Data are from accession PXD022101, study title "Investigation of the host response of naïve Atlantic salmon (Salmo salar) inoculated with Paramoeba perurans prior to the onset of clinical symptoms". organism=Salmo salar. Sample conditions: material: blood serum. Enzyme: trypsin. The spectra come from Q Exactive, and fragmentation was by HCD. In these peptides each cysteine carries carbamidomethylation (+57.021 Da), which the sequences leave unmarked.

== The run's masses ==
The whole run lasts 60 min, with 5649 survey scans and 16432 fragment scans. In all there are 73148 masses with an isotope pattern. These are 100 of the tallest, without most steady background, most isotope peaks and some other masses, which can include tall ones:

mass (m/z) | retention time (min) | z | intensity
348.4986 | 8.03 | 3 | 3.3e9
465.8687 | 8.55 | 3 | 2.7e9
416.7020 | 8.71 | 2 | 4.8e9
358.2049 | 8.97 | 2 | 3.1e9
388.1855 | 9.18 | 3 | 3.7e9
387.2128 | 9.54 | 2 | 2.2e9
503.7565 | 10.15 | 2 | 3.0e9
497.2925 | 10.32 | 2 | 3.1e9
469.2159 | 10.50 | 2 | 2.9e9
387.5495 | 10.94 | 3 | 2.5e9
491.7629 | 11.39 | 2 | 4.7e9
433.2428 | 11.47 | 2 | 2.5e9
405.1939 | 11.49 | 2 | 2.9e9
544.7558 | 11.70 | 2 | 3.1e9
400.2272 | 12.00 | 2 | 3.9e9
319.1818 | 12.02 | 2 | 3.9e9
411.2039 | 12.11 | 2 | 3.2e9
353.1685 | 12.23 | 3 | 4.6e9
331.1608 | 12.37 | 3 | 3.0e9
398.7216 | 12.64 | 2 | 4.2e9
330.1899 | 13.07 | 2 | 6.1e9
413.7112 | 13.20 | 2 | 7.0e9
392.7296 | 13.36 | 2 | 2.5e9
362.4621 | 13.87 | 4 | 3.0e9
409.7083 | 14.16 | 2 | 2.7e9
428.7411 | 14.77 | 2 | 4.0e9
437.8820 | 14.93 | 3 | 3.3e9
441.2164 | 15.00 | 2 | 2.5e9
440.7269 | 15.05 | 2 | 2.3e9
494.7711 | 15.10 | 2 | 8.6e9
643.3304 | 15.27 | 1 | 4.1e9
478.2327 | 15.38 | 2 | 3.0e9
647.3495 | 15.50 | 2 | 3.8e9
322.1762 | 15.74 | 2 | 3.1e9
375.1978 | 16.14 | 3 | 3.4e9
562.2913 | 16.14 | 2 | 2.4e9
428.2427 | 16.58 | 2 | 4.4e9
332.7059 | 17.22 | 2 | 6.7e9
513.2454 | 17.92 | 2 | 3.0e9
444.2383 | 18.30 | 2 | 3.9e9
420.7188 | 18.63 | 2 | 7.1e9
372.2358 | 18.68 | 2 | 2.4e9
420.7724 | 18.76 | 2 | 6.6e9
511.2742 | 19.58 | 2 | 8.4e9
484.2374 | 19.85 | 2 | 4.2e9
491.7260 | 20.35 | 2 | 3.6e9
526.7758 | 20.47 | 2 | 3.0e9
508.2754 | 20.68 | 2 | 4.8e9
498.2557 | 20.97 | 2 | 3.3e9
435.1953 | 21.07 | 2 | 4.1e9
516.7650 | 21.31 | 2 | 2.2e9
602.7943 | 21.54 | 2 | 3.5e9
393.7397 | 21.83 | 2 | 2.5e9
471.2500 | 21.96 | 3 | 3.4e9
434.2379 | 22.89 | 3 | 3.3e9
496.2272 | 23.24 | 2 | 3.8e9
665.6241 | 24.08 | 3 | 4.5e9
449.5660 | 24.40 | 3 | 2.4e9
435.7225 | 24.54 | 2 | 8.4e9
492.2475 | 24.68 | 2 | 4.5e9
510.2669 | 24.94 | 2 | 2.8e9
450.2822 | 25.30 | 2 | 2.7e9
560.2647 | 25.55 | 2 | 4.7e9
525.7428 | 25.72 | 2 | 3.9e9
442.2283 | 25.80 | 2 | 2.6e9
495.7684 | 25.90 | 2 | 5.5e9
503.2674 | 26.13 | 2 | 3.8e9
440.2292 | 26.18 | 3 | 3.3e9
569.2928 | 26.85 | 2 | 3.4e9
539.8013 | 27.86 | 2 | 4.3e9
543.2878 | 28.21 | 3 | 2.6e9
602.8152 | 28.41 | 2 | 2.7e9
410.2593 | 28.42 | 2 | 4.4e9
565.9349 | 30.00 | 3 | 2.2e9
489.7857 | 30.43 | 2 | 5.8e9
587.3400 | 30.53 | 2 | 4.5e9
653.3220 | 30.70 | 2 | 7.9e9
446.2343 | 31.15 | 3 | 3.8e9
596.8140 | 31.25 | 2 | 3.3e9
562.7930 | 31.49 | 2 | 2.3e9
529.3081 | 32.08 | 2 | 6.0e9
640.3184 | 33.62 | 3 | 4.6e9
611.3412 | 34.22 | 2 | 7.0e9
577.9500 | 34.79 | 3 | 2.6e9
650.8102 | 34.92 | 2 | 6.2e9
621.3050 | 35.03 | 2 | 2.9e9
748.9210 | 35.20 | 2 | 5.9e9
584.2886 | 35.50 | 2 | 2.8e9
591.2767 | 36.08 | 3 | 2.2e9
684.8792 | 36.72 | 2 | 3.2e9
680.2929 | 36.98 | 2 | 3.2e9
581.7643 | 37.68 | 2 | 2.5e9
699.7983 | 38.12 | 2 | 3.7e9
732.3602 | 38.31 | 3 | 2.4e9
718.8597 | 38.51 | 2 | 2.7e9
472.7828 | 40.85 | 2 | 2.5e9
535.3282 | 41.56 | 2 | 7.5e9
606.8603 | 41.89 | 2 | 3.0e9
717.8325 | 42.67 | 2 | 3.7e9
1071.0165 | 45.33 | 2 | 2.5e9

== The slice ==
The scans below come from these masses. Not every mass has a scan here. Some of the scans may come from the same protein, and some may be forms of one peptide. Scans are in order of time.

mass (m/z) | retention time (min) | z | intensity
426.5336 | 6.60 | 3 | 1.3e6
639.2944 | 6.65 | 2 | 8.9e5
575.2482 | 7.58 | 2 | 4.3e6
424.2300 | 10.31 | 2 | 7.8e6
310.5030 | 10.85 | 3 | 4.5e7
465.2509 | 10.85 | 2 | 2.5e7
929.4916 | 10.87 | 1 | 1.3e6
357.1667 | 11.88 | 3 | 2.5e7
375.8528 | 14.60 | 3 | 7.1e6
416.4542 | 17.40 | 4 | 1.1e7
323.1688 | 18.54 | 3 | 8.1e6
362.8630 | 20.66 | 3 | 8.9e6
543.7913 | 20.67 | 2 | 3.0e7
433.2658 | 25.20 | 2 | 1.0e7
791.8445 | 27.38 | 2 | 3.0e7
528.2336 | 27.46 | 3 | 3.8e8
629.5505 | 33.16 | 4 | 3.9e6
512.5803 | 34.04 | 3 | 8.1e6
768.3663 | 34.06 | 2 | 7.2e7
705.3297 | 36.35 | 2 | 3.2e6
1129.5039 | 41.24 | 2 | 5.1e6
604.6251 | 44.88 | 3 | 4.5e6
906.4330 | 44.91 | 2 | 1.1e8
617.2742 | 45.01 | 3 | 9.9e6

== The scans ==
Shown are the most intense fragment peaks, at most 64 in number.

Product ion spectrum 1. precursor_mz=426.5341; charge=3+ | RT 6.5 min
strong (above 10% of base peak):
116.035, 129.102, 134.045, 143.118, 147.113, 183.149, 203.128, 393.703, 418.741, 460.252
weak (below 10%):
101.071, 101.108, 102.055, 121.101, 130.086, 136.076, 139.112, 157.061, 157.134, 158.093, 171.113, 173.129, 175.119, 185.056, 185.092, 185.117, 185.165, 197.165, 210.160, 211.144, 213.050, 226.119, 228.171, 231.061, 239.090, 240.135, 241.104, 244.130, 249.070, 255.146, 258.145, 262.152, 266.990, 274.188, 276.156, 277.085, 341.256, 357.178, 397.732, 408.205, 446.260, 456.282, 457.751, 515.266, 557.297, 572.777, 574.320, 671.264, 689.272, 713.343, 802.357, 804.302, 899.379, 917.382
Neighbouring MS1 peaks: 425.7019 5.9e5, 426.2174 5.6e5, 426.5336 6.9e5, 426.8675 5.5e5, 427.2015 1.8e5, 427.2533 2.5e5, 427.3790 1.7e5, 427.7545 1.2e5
Ranked matches: {"KVIDKTGGDDDD": 0.99}
Protein: Prothrombin (LOC106561958, A0A1S3KUC3)
Explained peaks: a1 = 101.108, y1-H2O = 116.035, y1 = 134.045, b2-H2O = 210.160, b2-NH3 = 211.144, b2 = 228.171, y2-H2O = 231.061, y2 = 249.070, b3 = 341.256, b4 = 456.282, b9^2 = 457.751, b10^2 = 515.266, b11^2 = 572.777, y8-H2O = 804.302

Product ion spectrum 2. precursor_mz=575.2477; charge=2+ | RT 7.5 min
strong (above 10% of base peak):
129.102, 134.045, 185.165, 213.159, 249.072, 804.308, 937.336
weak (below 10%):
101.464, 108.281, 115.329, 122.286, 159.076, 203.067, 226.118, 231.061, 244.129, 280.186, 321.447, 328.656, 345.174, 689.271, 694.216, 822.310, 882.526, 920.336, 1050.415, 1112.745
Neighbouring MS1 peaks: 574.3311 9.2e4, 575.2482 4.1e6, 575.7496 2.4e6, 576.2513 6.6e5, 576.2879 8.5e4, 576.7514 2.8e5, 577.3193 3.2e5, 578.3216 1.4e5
Relative to scan 1, this peptide measures about 128.10 Da lighter. Recurring here: scan 1's y1 and y2. Shifted by that mass: that scan's b3 to 213.159 (b2 here).
Ranked matches: {"VIDKTGGDDDD": 0.99}
Protein: Prothrombin (LOC106561958, A0A1S3KUC3)
Explained peaks: y1 = 134.045, int. TG = 159.076, a2 = 185.165, b2 = 213.159, y2-H2O = 231.061, int. DK = 244.129, y2 = 249.072, int. DKT = 345.174, y7 = 694.216, y8 = 822.310, y9 = 937.336, y10 = 1050.415

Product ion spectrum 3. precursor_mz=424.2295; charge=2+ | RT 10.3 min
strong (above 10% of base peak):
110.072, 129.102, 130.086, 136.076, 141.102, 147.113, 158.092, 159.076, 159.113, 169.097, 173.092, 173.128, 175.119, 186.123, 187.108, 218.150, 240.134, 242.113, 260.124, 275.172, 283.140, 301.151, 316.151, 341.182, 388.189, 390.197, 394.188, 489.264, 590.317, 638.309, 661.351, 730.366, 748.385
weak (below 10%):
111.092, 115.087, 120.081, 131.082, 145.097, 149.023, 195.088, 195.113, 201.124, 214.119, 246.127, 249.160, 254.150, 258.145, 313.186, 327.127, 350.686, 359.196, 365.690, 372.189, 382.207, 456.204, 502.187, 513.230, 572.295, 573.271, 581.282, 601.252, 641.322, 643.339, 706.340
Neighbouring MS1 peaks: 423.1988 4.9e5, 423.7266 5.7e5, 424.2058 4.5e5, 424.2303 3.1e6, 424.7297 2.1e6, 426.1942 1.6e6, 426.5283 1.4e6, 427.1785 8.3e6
Ranked matches: {"VSATVDGKA": 0.99}
Protein: Prothrombin (LOC106561958, A0A1S3KUC3)
Explained peaks: int. SA-CO = 131.082, int. AT-CO = 145.097, int. SA = 159.076, a2 = 159.113, b2-H2O = 169.097, int. AT = 173.092, int. GK = 186.123, b2 = 187.108, y2-NH3 = 201.124, y2 = 218.150, b3-H2O = 240.134, int. SAT-H2O = 242.113, b3 = 258.145, int. SAT = 260.124, y3 = 275.172, int. DGK = 301.151, int. TVD = 316.151, b4-H2O = 341.182, b4 = 359.196, y8-H2O^2 = 365.690, y4-H2O = 372.189, y4 = 390.197, y5 = 489.264, y6 = 590.317, y7-H2O = 643.339, y7 = 661.351, y8-H2O = 730.366, y8 = 748.385

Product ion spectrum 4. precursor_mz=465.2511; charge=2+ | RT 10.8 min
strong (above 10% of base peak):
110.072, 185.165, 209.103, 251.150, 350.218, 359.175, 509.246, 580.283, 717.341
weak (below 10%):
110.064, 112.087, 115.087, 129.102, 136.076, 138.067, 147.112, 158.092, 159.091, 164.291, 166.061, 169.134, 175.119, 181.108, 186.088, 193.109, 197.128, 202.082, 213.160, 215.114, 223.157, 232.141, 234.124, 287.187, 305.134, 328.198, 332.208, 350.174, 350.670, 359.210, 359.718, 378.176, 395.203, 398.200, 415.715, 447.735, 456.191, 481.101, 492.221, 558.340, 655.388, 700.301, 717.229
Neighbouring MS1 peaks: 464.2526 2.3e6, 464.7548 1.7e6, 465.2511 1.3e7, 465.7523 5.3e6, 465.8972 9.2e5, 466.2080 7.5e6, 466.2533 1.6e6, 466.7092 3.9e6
Ranked matches: {"VLHANYGR": 0.99}
Protein: L-rhamnose-binding lectin CSL1 isoform X1 (LOC106608489, A0A1S3SC33)
Explained peaks: immonium H = 110.072, immonium R-NH3 = 112.087, immonium Y = 136.076, y1-NH3 = 158.092, y1 = 175.119, int. HA-CO = 181.108, a2 = 185.165, int. AN = 186.088, int. HA = 209.103, b2 = 213.160, y2-NH3 = 215.114, int. LH-CO = 223.157, y2 = 232.141, int. LH = 251.150, b3-H2O = 332.208, b3 = 350.218, y6^2 = 359.175, y3-NH3 = 378.176, y3 = 395.203, y7^2 = 415.715, y4-NH3 = 492.221, y4 = 509.246, y5 = 580.283, y6 = 717.341

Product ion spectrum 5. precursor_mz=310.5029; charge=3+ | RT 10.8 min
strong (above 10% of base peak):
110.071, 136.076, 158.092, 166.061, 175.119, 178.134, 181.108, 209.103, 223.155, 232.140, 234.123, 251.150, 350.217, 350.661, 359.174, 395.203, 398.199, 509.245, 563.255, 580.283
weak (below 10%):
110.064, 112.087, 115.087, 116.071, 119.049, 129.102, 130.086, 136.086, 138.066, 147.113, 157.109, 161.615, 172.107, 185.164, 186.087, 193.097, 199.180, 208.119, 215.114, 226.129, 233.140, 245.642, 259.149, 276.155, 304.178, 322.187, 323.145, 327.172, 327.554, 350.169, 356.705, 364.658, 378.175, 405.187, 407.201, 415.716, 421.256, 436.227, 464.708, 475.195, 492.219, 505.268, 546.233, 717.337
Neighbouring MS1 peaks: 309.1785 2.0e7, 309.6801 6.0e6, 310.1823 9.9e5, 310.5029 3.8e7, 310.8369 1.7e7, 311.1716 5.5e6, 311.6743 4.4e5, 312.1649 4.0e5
Same neutral mass as scan 4, at another charge and at about the same time. Recurring here: scan 4's y1, y2, y3, y4, y5, y6, y6^2 and y7^2.
Ranked matches: {"VLHANYGR": 0.99}
Protein: L-rhamnose-binding lectin CSL1 isoform X1 (LOC106608489, A0A1S3SC33)
Explained peaks: immonium H = 110.071, immonium R-NH3 = 112.087, immonium Y = 136.076, y1-H2O = 157.109, y1-NH3 = 158.092, y1 = 175.119, int. HA-CO = 181.108, a2 = 185.164, int. AN = 186.087, int. HA = 209.103, y2-NH3 = 215.114, int. LH-CO = 223.155, y2 = 232.140, int. LH = 251.150, b5-H2O^2 = 259.149, int. LHA = 322.187, int. HAN = 323.145, b3 = 350.217, y6-NH3^2 = 350.661, y6^2 = 359.174, y3-NH3 = 378.175, y3 = 395.203, y7-NH3^2 = 407.201, y7^2 = 415.716, b4 = 421.256, int. LHAN = 436.227, y4-NH3 = 492.219, y4 = 509.245, y5-NH3 = 563.255, y5 = 580.283, y6 = 717.337

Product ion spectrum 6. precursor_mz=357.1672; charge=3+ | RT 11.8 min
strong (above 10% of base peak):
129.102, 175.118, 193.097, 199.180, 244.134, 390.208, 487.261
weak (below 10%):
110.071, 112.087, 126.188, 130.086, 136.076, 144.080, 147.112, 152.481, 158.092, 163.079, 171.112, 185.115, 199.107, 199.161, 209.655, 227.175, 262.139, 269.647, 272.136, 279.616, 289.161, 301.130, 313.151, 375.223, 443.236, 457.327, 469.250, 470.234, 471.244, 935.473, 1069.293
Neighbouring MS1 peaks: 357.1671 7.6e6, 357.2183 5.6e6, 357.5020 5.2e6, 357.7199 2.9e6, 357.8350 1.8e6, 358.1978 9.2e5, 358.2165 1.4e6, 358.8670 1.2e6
Ranked matches: no peptide assigned

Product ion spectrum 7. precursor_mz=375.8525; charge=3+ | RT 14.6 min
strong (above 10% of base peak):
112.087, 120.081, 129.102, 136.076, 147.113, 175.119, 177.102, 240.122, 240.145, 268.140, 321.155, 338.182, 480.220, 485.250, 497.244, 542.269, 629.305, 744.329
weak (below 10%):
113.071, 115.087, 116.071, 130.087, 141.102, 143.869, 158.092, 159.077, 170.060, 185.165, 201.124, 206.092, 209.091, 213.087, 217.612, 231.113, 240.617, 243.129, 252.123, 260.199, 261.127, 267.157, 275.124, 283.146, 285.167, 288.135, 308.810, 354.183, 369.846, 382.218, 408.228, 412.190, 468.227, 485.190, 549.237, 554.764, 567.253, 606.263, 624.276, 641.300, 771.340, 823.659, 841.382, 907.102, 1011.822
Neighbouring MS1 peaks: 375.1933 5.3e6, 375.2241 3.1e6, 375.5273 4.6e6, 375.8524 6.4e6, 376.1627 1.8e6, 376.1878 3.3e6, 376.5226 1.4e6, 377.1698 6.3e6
Ranked matches: {"QRPDSGFYR": 0.99}
Protein: Fibrinogen like 1B (fgl1b, A0ABM3EQU2)
Explained peaks: immonium R-NH3 = 112.087, immonium F = 120.081, immonium Y = 136.076, y1-NH3 = 158.092, y1 = 175.119, int. PD = 213.087, b4-H2O^2 = 240.122, b4-NH3^2 = 240.617, y3^2 = 243.129, b2-H2O = 267.157, b2-NH3 = 268.140, b2 = 285.167, b6^2 = 321.155, y2 = 338.182, precursor-H2O^3 = 369.846, b3 = 382.218, y7-H2O^2 = 412.190, y3-NH3 = 468.227, b4-NH3 = 480.220, y3 = 485.250, b4 = 497.244, y4 = 542.269, b5-NH3 = 567.253, b6-NH3 = 624.276, y5 = 629.305, b6 = 641.300, y6 = 744.329, b7-NH3 = 771.340, y7 = 841.382

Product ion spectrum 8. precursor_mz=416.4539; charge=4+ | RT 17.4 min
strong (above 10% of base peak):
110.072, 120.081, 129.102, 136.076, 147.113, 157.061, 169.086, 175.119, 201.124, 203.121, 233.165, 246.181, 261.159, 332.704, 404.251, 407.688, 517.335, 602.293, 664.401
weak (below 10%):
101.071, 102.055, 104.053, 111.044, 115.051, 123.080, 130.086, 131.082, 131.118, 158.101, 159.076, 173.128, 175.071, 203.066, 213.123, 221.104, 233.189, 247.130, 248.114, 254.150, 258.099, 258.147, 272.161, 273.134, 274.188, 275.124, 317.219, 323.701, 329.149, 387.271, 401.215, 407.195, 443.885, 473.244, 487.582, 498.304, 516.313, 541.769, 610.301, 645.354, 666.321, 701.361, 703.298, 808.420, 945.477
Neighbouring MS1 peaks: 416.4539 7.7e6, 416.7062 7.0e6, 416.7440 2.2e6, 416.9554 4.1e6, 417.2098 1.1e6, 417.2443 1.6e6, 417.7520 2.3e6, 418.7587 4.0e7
Ranked matches: {"SDIQHHHYEELVR": 0.99}
Protein: Carboxypeptidase N catalytic chain isoform X1 (cpn1, A0ABM3DG83)
Explained peaks: immonium Q = 101.071, immonium E = 102.055, immonium H = 110.072, immonium Y = 136.076, a2 = 175.071, y1 = 175.119, b2 = 203.066, y2 = 274.188, y3 = 387.271, y7^2 = 473.244, y11^3 = 487.582, y4-H2O = 498.304, y4 = 516.313, y8^2 = 541.769, y9^2 = 610.301, y5 = 645.354, y6 = 808.420, y7 = 945.477

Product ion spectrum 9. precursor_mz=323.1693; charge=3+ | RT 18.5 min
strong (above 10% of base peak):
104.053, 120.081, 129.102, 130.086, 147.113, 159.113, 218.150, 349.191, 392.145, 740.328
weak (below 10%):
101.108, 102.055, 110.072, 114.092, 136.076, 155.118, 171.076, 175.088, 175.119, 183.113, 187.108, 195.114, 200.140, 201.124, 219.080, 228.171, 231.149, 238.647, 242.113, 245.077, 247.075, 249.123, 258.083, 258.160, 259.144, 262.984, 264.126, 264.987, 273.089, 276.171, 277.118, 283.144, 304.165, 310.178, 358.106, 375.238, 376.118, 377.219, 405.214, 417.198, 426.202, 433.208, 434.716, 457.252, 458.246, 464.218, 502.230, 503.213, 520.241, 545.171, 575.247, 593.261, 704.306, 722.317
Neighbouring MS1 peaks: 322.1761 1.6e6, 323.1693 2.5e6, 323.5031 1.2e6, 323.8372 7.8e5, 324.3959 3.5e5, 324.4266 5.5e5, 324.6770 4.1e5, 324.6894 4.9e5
Ranked matches: {"VKFEDMAK": 0.99}
Protein: High mobility group protein B2 (LOC106602389, A0A1S3REB9)
Explained peaks: immonium K = 101.108, immonium E = 102.055, immonium M = 104.053, immonium F = 120.081, y1-H2O = 129.102, y1-NH3 = 130.086, y1 = 147.113, y2-H2O = 200.140, y2-NH3 = 201.124, y2 = 218.150, int. DM-CO = 219.080, b2 = 228.171, int. ED = 245.077, int. DM = 247.075, int. FE-CO = 249.123, int. KF = 276.171, int. FE = 277.118, y3 = 349.191, int. EDM-H2O = 358.106, b3 = 375.238, int. EDM = 376.118, int. FED = 392.145, int. KFE = 405.214, y7-NH3^2 = 426.202, y7^2 = 434.716, y4 = 464.218, int. KFED = 520.241, y5-H2O = 575.247, y5 = 593.261, y6-H2O = 722.317, y6 = 740.328

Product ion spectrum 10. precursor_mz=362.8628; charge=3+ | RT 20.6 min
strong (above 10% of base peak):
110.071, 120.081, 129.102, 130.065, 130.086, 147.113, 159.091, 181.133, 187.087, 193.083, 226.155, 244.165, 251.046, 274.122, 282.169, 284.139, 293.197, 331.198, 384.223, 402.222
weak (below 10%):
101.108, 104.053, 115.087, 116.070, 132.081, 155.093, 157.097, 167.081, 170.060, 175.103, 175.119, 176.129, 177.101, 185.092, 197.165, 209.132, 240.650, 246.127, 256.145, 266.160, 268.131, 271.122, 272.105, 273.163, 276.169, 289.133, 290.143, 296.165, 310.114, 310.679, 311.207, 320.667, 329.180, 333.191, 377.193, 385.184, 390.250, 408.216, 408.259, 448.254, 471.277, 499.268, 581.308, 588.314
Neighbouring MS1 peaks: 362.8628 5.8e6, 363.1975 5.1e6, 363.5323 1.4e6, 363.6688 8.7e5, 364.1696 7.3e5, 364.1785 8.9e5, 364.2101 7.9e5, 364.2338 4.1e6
Ranked matches: {"KCLPWASPK": 0.99}
Protein: Prothrombin (LOC106561958, A0A1S3KUC3)
Explained peaks: a1 = 101.108, y1-H2O = 129.102, y1-NH3 = 130.086, y1 = 147.113, y3-H2O^2 = 157.097, immonium W = 159.091, int. SP-H2O = 167.081, int. SP = 185.092, y2-H2O = 226.155, y2 = 244.165, int. CL-CO = 246.127, int. PW-CO = 256.145, b2-H2O = 271.122, b2-NH3 = 272.105, int. CL = 274.122, int. PW = 284.139, b2 = 289.133, y3 = 331.198, y4-H2O = 384.223, a4 = 471.277, b4 = 499.268, y5 = 588.314

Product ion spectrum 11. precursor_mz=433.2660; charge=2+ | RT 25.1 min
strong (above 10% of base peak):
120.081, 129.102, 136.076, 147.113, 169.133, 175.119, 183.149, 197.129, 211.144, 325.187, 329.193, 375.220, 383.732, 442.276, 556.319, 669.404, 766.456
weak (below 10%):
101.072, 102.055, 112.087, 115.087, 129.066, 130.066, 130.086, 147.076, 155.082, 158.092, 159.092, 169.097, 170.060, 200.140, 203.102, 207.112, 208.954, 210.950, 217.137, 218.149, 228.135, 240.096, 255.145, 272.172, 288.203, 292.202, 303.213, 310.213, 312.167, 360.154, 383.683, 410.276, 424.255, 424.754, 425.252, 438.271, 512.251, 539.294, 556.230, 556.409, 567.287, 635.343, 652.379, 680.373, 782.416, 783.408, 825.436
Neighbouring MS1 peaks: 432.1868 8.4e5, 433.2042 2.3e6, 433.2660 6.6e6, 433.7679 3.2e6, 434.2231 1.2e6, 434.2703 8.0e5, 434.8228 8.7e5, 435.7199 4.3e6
Ranked matches: {"VPLNLGPR": 0.99}
Protein: Carboxypeptidase N catalytic chain isoform X1 (cpn1, A0ABM3DG83)
Explained peaks: immonium R-NH3 = 112.087, int. GP = 155.082, y1-NH3 = 158.092, a2 = 169.133, y1 = 175.119, int. PL-CO = 183.149, b2 = 197.129, int. LN-CO = 200.140, int. PL = 211.144, int. LN = 228.135, y2-NH3 = 255.145, y2 = 272.172, b3-H2O = 292.202, b3 = 310.213, y3-NH3 = 312.167, int. PLN = 325.187, y3 = 329.193, y7-NH3^2 = 375.220, y7^2 = 383.732, b4 = 424.255, precursor-NH3^2 = 424.754, y4-NH3 = 425.252, int. PLNL = 438.271, y4 = 442.276, y5-NH3 = 539.294, y5 = 556.319, y6-NH3 = 652.379, y6 = 669.404, y7 = 766.456

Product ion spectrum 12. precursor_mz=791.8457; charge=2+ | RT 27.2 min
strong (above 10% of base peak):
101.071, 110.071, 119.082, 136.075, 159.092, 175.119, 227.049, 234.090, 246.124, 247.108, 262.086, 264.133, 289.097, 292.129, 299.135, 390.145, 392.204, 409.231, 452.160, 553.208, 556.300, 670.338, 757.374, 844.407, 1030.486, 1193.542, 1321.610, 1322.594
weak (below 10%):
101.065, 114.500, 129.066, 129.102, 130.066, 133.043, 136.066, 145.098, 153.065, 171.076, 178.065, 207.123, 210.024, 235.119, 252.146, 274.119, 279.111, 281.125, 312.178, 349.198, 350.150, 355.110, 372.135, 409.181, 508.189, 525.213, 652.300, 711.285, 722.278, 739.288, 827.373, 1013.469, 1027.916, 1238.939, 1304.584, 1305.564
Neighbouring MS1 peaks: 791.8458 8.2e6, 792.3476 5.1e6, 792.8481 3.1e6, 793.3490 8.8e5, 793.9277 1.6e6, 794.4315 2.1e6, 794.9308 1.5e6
Ranked matches: {"TCQYWSSNFPHR": 0.99}
Protein: Prothrombin (LOC106561958, A0A1S3KUC3)
Explained peaks: immonium Q = 101.071, immonium H = 110.071, immonium C(cam) = 133.043, immonium Y = 136.075, immonium W = 159.092, y1 = 175.119, int. PH-CO = 207.123, a2 = 234.090, int. PH = 235.119, int. WS-CO = 246.124, b2 = 262.086, int. QY-CO = 264.133, int. WS = 274.119, int. CQ = 289.097, int. QY = 292.129, y2 = 312.178, int. YW = 350.150, b3-H2O = 372.135, b3 = 390.145, y3-NH3 = 392.204, y3 = 409.231, int. CQY = 452.160, a4 = 525.213, b4 = 553.208, y4 = 556.300, y10-H2O^2 = 652.300, y5 = 670.338, b5 = 739.288, y6 = 757.374, y7-NH3 = 827.373, y7 = 844.407, y8 = 1030.486, y9 = 1193.542, y10-NH3 = 1304.584, y10 = 1321.610

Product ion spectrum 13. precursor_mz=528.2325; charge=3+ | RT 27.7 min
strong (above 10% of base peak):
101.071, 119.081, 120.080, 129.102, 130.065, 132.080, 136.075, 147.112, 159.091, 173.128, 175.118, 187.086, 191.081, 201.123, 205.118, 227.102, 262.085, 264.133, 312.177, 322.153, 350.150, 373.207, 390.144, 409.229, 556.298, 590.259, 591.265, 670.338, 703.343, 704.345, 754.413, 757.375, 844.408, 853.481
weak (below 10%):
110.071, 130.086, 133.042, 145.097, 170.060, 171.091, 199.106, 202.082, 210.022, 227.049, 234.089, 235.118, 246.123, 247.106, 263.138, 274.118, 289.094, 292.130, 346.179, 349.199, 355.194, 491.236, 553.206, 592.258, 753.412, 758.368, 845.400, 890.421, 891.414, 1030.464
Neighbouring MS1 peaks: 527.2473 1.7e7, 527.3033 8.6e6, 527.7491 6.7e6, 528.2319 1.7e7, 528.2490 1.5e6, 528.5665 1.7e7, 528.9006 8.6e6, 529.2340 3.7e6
Same neutral mass as scan 12, at another charge and at about the same time. Recurring here: that scan's b4, y1, y2, y3, y4, y5, y6 and y7.
Ranked matches: {"TCQYWSSNFPHR": 0.99}
Protein: Prothrombin (LOC106561958, A0A1S3KUC3)
Explained peaks: immonium Q = 101.071, immonium H = 110.071, immonium F = 120.080, immonium C(cam) = 133.042, immonium Y = 136.075, immonium W = 159.091, y1 = 175.118, y3^2 = 205.118, a2 = 234.089, b2 = 262.085, y2 = 312.177, b3 = 390.144, y3 = 409.229, b4 = 553.206, y4 = 556.298, y5 = 670.338, y6 = 757.375, y7 = 844.408

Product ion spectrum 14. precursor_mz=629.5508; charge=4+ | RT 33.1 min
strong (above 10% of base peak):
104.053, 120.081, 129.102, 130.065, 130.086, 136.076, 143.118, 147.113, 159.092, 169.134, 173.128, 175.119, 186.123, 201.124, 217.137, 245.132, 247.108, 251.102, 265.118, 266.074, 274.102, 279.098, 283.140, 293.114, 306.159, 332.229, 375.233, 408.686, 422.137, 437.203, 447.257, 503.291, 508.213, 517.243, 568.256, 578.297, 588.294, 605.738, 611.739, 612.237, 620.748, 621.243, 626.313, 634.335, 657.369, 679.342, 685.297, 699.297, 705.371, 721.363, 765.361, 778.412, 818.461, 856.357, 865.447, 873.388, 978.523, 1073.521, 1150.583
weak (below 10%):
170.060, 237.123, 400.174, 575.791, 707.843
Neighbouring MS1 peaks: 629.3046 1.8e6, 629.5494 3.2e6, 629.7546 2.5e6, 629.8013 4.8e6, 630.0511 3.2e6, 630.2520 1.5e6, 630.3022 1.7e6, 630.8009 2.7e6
Ranked matches: {"KDCLANNGLDYTGDLSVTMN[Deamidated]GKK": 0.99}
Protein: Prothrombin (LOC106561958, A0A1S3KUC3)
Explained peaks: immonium M = 104.053, y1-H2O = 129.102, y1-NH3 = 130.086, immonium Y = 136.076, y1 = 147.113, int. TGD = 274.102, y3 = 332.229, b7-NH3^2 = 400.174, b7^2 = 408.686, b8^2 = 437.203, y4 = 447.257, b4 = 517.243, y11^2 = 575.791, y5 = 578.297, y12^2 = 626.313, y6 = 679.342, b6-NH3 = 685.297, y13^2 = 707.843, y14^2 = 765.361, y7 = 778.412, b8-NH3 = 856.357, y8 = 865.447, b8 = 873.388, y9 = 978.523, y11 = 1150.583

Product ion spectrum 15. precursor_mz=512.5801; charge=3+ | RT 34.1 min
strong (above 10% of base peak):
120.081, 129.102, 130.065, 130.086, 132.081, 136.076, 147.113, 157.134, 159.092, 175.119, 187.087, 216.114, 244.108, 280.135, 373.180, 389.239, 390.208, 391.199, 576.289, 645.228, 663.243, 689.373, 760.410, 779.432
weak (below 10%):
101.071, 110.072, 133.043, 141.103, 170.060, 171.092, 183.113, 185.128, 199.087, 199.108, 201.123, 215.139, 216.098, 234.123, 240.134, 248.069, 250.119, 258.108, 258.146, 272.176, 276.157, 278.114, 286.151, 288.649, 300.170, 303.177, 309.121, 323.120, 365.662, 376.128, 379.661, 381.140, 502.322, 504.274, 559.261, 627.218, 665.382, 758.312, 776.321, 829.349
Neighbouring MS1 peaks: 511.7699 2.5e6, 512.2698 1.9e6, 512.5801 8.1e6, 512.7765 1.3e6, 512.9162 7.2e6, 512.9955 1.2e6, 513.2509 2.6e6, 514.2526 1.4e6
Ranked matches: {"CSQEGTLALWSQR": 0.99}
Protein: L-rhamnose-binding lectin CSL1 isoform X1 (LOC106608489, A0A1S3SC33)
Explained peaks: immonium Q = 101.071, a1 = 133.043, int. LA-CO = 157.134, immonium W = 159.092, y1 = 175.119, int. LA = 185.128, int. TL = 215.139, int. SQ = 216.098, b2 = 248.069, int. QE = 258.108, int. LW-CO = 272.176, y4-NH3^2 = 280.135, y2-NH3 = 286.151, y4^2 = 288.649, int. LW = 300.170, y2 = 303.177, y3-NH3 = 373.180, b3 = 376.128, y3 = 390.208, y4-NH3 = 559.261, y4 = 576.289, b6-H2O = 645.228, b6 = 663.243, y5 = 689.373, b7-H2O = 758.312, y6 = 760.410, b7 = 776.321, b8-H2O = 829.349

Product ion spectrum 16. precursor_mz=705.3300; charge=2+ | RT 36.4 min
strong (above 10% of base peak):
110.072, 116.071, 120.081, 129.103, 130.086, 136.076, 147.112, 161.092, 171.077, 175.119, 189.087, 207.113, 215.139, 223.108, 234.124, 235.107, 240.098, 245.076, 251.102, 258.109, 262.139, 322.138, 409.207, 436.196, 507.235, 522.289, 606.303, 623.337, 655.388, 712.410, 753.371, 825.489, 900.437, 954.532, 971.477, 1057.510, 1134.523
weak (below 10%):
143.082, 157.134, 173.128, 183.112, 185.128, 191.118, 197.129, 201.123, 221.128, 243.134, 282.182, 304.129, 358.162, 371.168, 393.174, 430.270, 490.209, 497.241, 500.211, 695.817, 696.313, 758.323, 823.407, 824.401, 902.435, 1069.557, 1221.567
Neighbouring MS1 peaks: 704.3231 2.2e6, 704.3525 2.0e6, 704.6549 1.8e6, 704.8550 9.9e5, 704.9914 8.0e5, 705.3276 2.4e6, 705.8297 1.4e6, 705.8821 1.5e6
Ranked matches: {"TSSYAFFVATCR": 0.99}
Protein: High mobility group protein B2 (LOC106602389, A0A1S3REB9)
Explained peaks: immonium F = 120.081, immonium Y = 136.076, a2 = 161.092, b2-H2O = 171.077, y1 = 175.119, b2 = 189.087, int. YA-CO = 207.113, int. SY-CO = 223.108, int. YA = 235.107, int. SY = 251.102, b3-H2O = 258.109, int. SYA-H2O = 304.129, int. SYA = 322.138, y3 = 436.196, y4-NH3 = 490.209, y4 = 507.235, y5 = 606.303, y6 = 753.371, y7 = 900.437, y8 = 971.477, y10 = 1221.567

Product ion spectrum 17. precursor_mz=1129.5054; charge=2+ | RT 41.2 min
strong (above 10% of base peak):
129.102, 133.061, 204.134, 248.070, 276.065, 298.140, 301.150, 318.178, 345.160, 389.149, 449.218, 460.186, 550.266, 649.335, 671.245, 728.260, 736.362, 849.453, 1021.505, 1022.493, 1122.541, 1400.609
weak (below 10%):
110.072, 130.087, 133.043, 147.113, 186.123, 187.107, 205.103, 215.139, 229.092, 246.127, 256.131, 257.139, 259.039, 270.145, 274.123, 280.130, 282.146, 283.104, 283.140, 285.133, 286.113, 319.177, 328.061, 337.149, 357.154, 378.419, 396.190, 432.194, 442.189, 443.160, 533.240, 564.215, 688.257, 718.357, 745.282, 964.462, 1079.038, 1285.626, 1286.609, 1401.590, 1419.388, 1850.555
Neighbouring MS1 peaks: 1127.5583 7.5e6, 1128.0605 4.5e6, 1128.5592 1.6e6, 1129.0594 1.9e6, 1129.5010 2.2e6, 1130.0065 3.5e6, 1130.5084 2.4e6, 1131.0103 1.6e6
Ranked matches: {"DCLANNGLDYTGDLSVTMNGK": 0.99}
Protein: Prothrombin (LOC106561958, A0A1S3KUC3)
Explained peaks: y1-H2O = 129.102, y1-NH3 = 130.087, immonium C(cam) = 133.043, y1 = 147.113, y2-H2O = 186.123, y2-NH3 = 187.107, y2 = 204.134, int. NN = 229.092, int. CL-CO = 246.127, a2 = 248.070, int. CL = 274.123, b2 = 276.065, int. NNG = 286.113, y3-NH3 = 301.150, y3 = 318.178, int. CLA = 345.160, int. ANNG = 357.154, b3 = 389.149, y4-NH3 = 432.194, y4 = 449.218, b4 = 460.186, y5-NH3 = 533.240, y5 = 550.266, y6 = 649.335, b6-NH3 = 671.245, y7-H2O = 718.357, b7-NH3 = 728.260, y7 = 736.362, y8 = 849.453, y10 = 1021.505, y11 = 1122.541, y12 = 1285.626

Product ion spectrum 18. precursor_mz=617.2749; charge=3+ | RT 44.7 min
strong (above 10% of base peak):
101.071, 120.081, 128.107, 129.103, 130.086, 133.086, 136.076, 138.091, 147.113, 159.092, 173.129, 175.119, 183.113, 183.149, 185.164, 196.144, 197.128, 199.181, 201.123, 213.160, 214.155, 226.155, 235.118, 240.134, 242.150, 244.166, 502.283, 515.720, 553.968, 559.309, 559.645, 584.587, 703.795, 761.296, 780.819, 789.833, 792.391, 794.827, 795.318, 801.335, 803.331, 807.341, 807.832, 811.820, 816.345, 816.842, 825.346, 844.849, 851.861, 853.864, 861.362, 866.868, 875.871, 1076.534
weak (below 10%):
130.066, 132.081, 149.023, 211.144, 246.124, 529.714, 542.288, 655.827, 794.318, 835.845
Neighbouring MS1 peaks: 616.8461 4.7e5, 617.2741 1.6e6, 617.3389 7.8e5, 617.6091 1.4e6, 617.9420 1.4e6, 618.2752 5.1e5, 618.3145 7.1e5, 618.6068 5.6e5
Ranked matches: {"VTGWGNLYETWSSSPK, carrying a calcium ion in place of two protons (+37.947 Da) at an undetermined site": 0.40, "something else": 0.60}
Protein: Prothrombin (LOC106561958, A0A1S3KUC3), if the peptide is right
Explained peaks: y1-H2O = 129.103, y1-NH3 = 130.086, immonium Y = 136.076, y1 = 147.113, immonium W = 159.092, a2 = 173.129, b2-H2O = 183.113, b2 = 201.123, y2-H2O = 226.155, b3-H2O = 240.134, y2 = 244.166, y12^2 = 703.795, y7 = 792.391, y14-H2O^2 = 816.345, y14-NH3^2 = 816.842, y14^2 = 825.346, y15-H2O^2 = 866.868, y15^2 = 875.871

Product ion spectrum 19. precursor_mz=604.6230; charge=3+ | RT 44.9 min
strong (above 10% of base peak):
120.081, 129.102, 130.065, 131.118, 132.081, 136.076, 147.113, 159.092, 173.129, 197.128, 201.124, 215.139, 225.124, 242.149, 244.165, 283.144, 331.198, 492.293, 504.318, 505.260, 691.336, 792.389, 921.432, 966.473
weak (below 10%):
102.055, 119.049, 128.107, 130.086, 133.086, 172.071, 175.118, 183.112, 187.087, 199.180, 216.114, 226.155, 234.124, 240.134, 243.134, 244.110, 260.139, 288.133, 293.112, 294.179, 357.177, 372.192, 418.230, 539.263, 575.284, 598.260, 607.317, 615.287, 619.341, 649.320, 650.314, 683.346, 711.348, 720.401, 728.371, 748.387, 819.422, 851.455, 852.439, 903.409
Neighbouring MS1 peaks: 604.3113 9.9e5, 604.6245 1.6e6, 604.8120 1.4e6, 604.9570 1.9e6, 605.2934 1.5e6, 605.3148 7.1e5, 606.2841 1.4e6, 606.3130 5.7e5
Ranked matches: {"VTGWGNLYETWSSSPK": 0.99}
Protein: Prothrombin (LOC106561958, A0A1S3KUC3)
Explained peaks: immonium E = 102.055, y1-H2O = 129.102, y1-NH3 = 130.086, immonium Y = 136.076, y1 = 147.113, immonium W = 159.092, int. GN = 172.071, a2 = 173.129, b2-H2O = 183.112, b2 = 201.124, int. GW-CO = 216.114, y2-H2O = 226.155, b3-H2O = 240.134, int. GW = 244.110, y2 = 244.165, int. TW-CO = 260.139, int. TW = 288.133, int. YE = 293.112, y3 = 331.198, y4 = 418.230, y5 = 505.260, b6-NH3 = 598.260, b6 = 615.287, y6 = 691.336, b7-NH3 = 711.348, b7 = 728.371, y7 = 792.389, y8 = 921.432
Probably co-isolated: ELFAEDPLFK/2 at m/z 604.81, with b2 = 243.134, y2 = 294.179, y4 = 504.318, y5 = 619.341, y6 = 748.387, y7 = 819.422

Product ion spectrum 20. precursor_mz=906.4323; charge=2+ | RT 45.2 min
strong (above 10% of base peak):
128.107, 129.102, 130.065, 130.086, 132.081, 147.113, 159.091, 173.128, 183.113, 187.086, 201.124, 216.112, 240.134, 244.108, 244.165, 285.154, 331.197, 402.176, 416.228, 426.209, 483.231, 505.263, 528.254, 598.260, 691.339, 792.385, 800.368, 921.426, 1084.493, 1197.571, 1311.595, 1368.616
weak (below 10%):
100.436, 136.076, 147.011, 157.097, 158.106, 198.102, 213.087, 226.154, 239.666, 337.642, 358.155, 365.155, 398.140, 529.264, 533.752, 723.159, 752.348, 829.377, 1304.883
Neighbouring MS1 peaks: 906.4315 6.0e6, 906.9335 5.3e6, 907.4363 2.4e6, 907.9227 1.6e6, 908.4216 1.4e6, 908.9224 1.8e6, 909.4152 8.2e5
Same neutral mass as scan 19, at another charge and at about the same time. Recurring here: scan 19's b2, y1, y2, y3, y5, y6, y7 and y8.
Ranked matches: {"VTGWGNLYETWSSSPK": 0.99}
Protein: Prothrombin (LOC106561958, A0A1S3KUC3)
Explained peaks: y1-H2O = 129.102, y1-NH3 = 130.086, immonium Y = 136.076, y1 = 147.113, immonium W = 159.091, a2 = 173.128, b2-H2O = 183.113, b2 = 201.124, int. GW-CO = 216.112, y2-H2O = 226.154, b3-H2O = 240.134, int. GW = 244.108, y2 = 244.165, int. GNL = 285.154, y3 = 331.197, int. TGWG = 402.176, b4-H2O = 426.209, b5-H2O = 483.231, y5 = 505.263, y9-H2O^2 = 533.752, b6-NH3 = 598.260, y6 = 691.339, y7 = 792.385, y8 = 921.426, y9 = 1084.493, y10 = 1197.571

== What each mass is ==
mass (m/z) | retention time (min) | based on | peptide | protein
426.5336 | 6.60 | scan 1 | KVIDKTGGDDDD | Prothrombin (A0A1S3KUC3)
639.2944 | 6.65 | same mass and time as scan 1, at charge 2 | KVIDKTGGDDDD | Prothrombin (A0A1S3KUC3)
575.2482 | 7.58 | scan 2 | VIDKTGGDDDD | Prothrombin (A0A1S3KUC3)
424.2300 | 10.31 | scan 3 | VSATVDGKA | Prothrombin (A0A1S3KUC3)
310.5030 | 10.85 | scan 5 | VLHANYGR | L-rhamnose-binding lectin CSL1 isoform X1 (A0A1S3SC33)
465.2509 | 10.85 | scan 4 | VLHANYGR | L-rhamnose-binding lectin CSL1 isoform X1 (A0A1S3SC33)
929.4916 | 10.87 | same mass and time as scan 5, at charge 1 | VLHANYGR | L-rhamnose-binding lectin CSL1 isoform X1 (A0A1S3SC33)
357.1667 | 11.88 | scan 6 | unknown | -
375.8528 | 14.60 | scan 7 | QRPDSGFYR | fgl1b
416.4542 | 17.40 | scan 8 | SDIQHHHYEELVR | cpn1
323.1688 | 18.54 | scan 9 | VKFEDMAK | High mobility group protein B2 (A0A1S3REB9)
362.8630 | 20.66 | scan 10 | KCLPWASPK | Prothrombin (A0A1S3KUC3)
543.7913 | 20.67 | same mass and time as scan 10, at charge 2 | KCLPWASPK | Prothrombin (A0A1S3KUC3)
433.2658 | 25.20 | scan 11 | VPLNLGPR | cpn1
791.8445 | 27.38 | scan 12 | TCQYWSSNFPHR | Prothrombin (A0A1S3KUC3)
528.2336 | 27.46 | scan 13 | TCQYWSSNFPHR | Prothrombin (A0A1S3KUC3)
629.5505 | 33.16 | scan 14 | KDCLANNGLDYTGDLSVTMN[Deamidated]GKK | Prothrombin (A0A1S3KUC3)
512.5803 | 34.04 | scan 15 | CSQEGTLALWSQR | L-rhamnose-binding lectin CSL1 isoform X1 (A0A1S3SC33)
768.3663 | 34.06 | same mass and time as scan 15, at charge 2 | CSQEGTLALWSQR | L-rhamnose-binding lectin CSL1 isoform X1 (A0A1S3SC33)
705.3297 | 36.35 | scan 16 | TSSYAFFVATCR | High mobility group protein B2 (A0A1S3REB9)
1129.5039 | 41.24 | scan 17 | DCLANNGLDYTGDLSVTMNGK | Prothrombin (A0A1S3KUC3)
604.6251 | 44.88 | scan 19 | VTGWGNLYETWSSSPK | Prothrombin (A0A1S3KUC3)
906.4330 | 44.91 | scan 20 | VTGWGNLYETWSSSPK | Prothrombin (A0A1S3KUC3)
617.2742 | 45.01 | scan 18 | VTGWGNLYETWSSSPK with a calcium ion in place of two protons (+37.947 Da) (unlocalised) (only a guess) | Prothrombin (A0A1S3KUC3), if the peptide is right

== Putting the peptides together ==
- Scans 1, 2, 3, 10, 12, 13, 14, 17, 19 and 20: 8 peptides of Prothrombin (LOC106561958, A0A1S3KUC3). These scans cover residues 134-145, 200-208, 213-243, 498-513 and 611-622 of its 622 residues. Scan 18 may belong here too.
- Scans 4, 5 and 15: 2 peptides of L-rhamnose-binding lectin CSL1 isoform X1 (LOC106608489, A0A1S3SC33). These scans cover residues 179-191 and 249-256 of its 325 residues.
- Scans 8 and 11: 2 peptides of Carboxypeptidase N catalytic chain isoform X1 (cpn1, A0ABM3DG83). These scans cover residues 25-37 and 461-468 of its 468 residues.
- Scans 9 and 16: 2 peptides of High mobility group protein B2 (LOC106602389, A0A1S3REB9). These scans cover residues 37-48 and 82-89 of its 238 residues.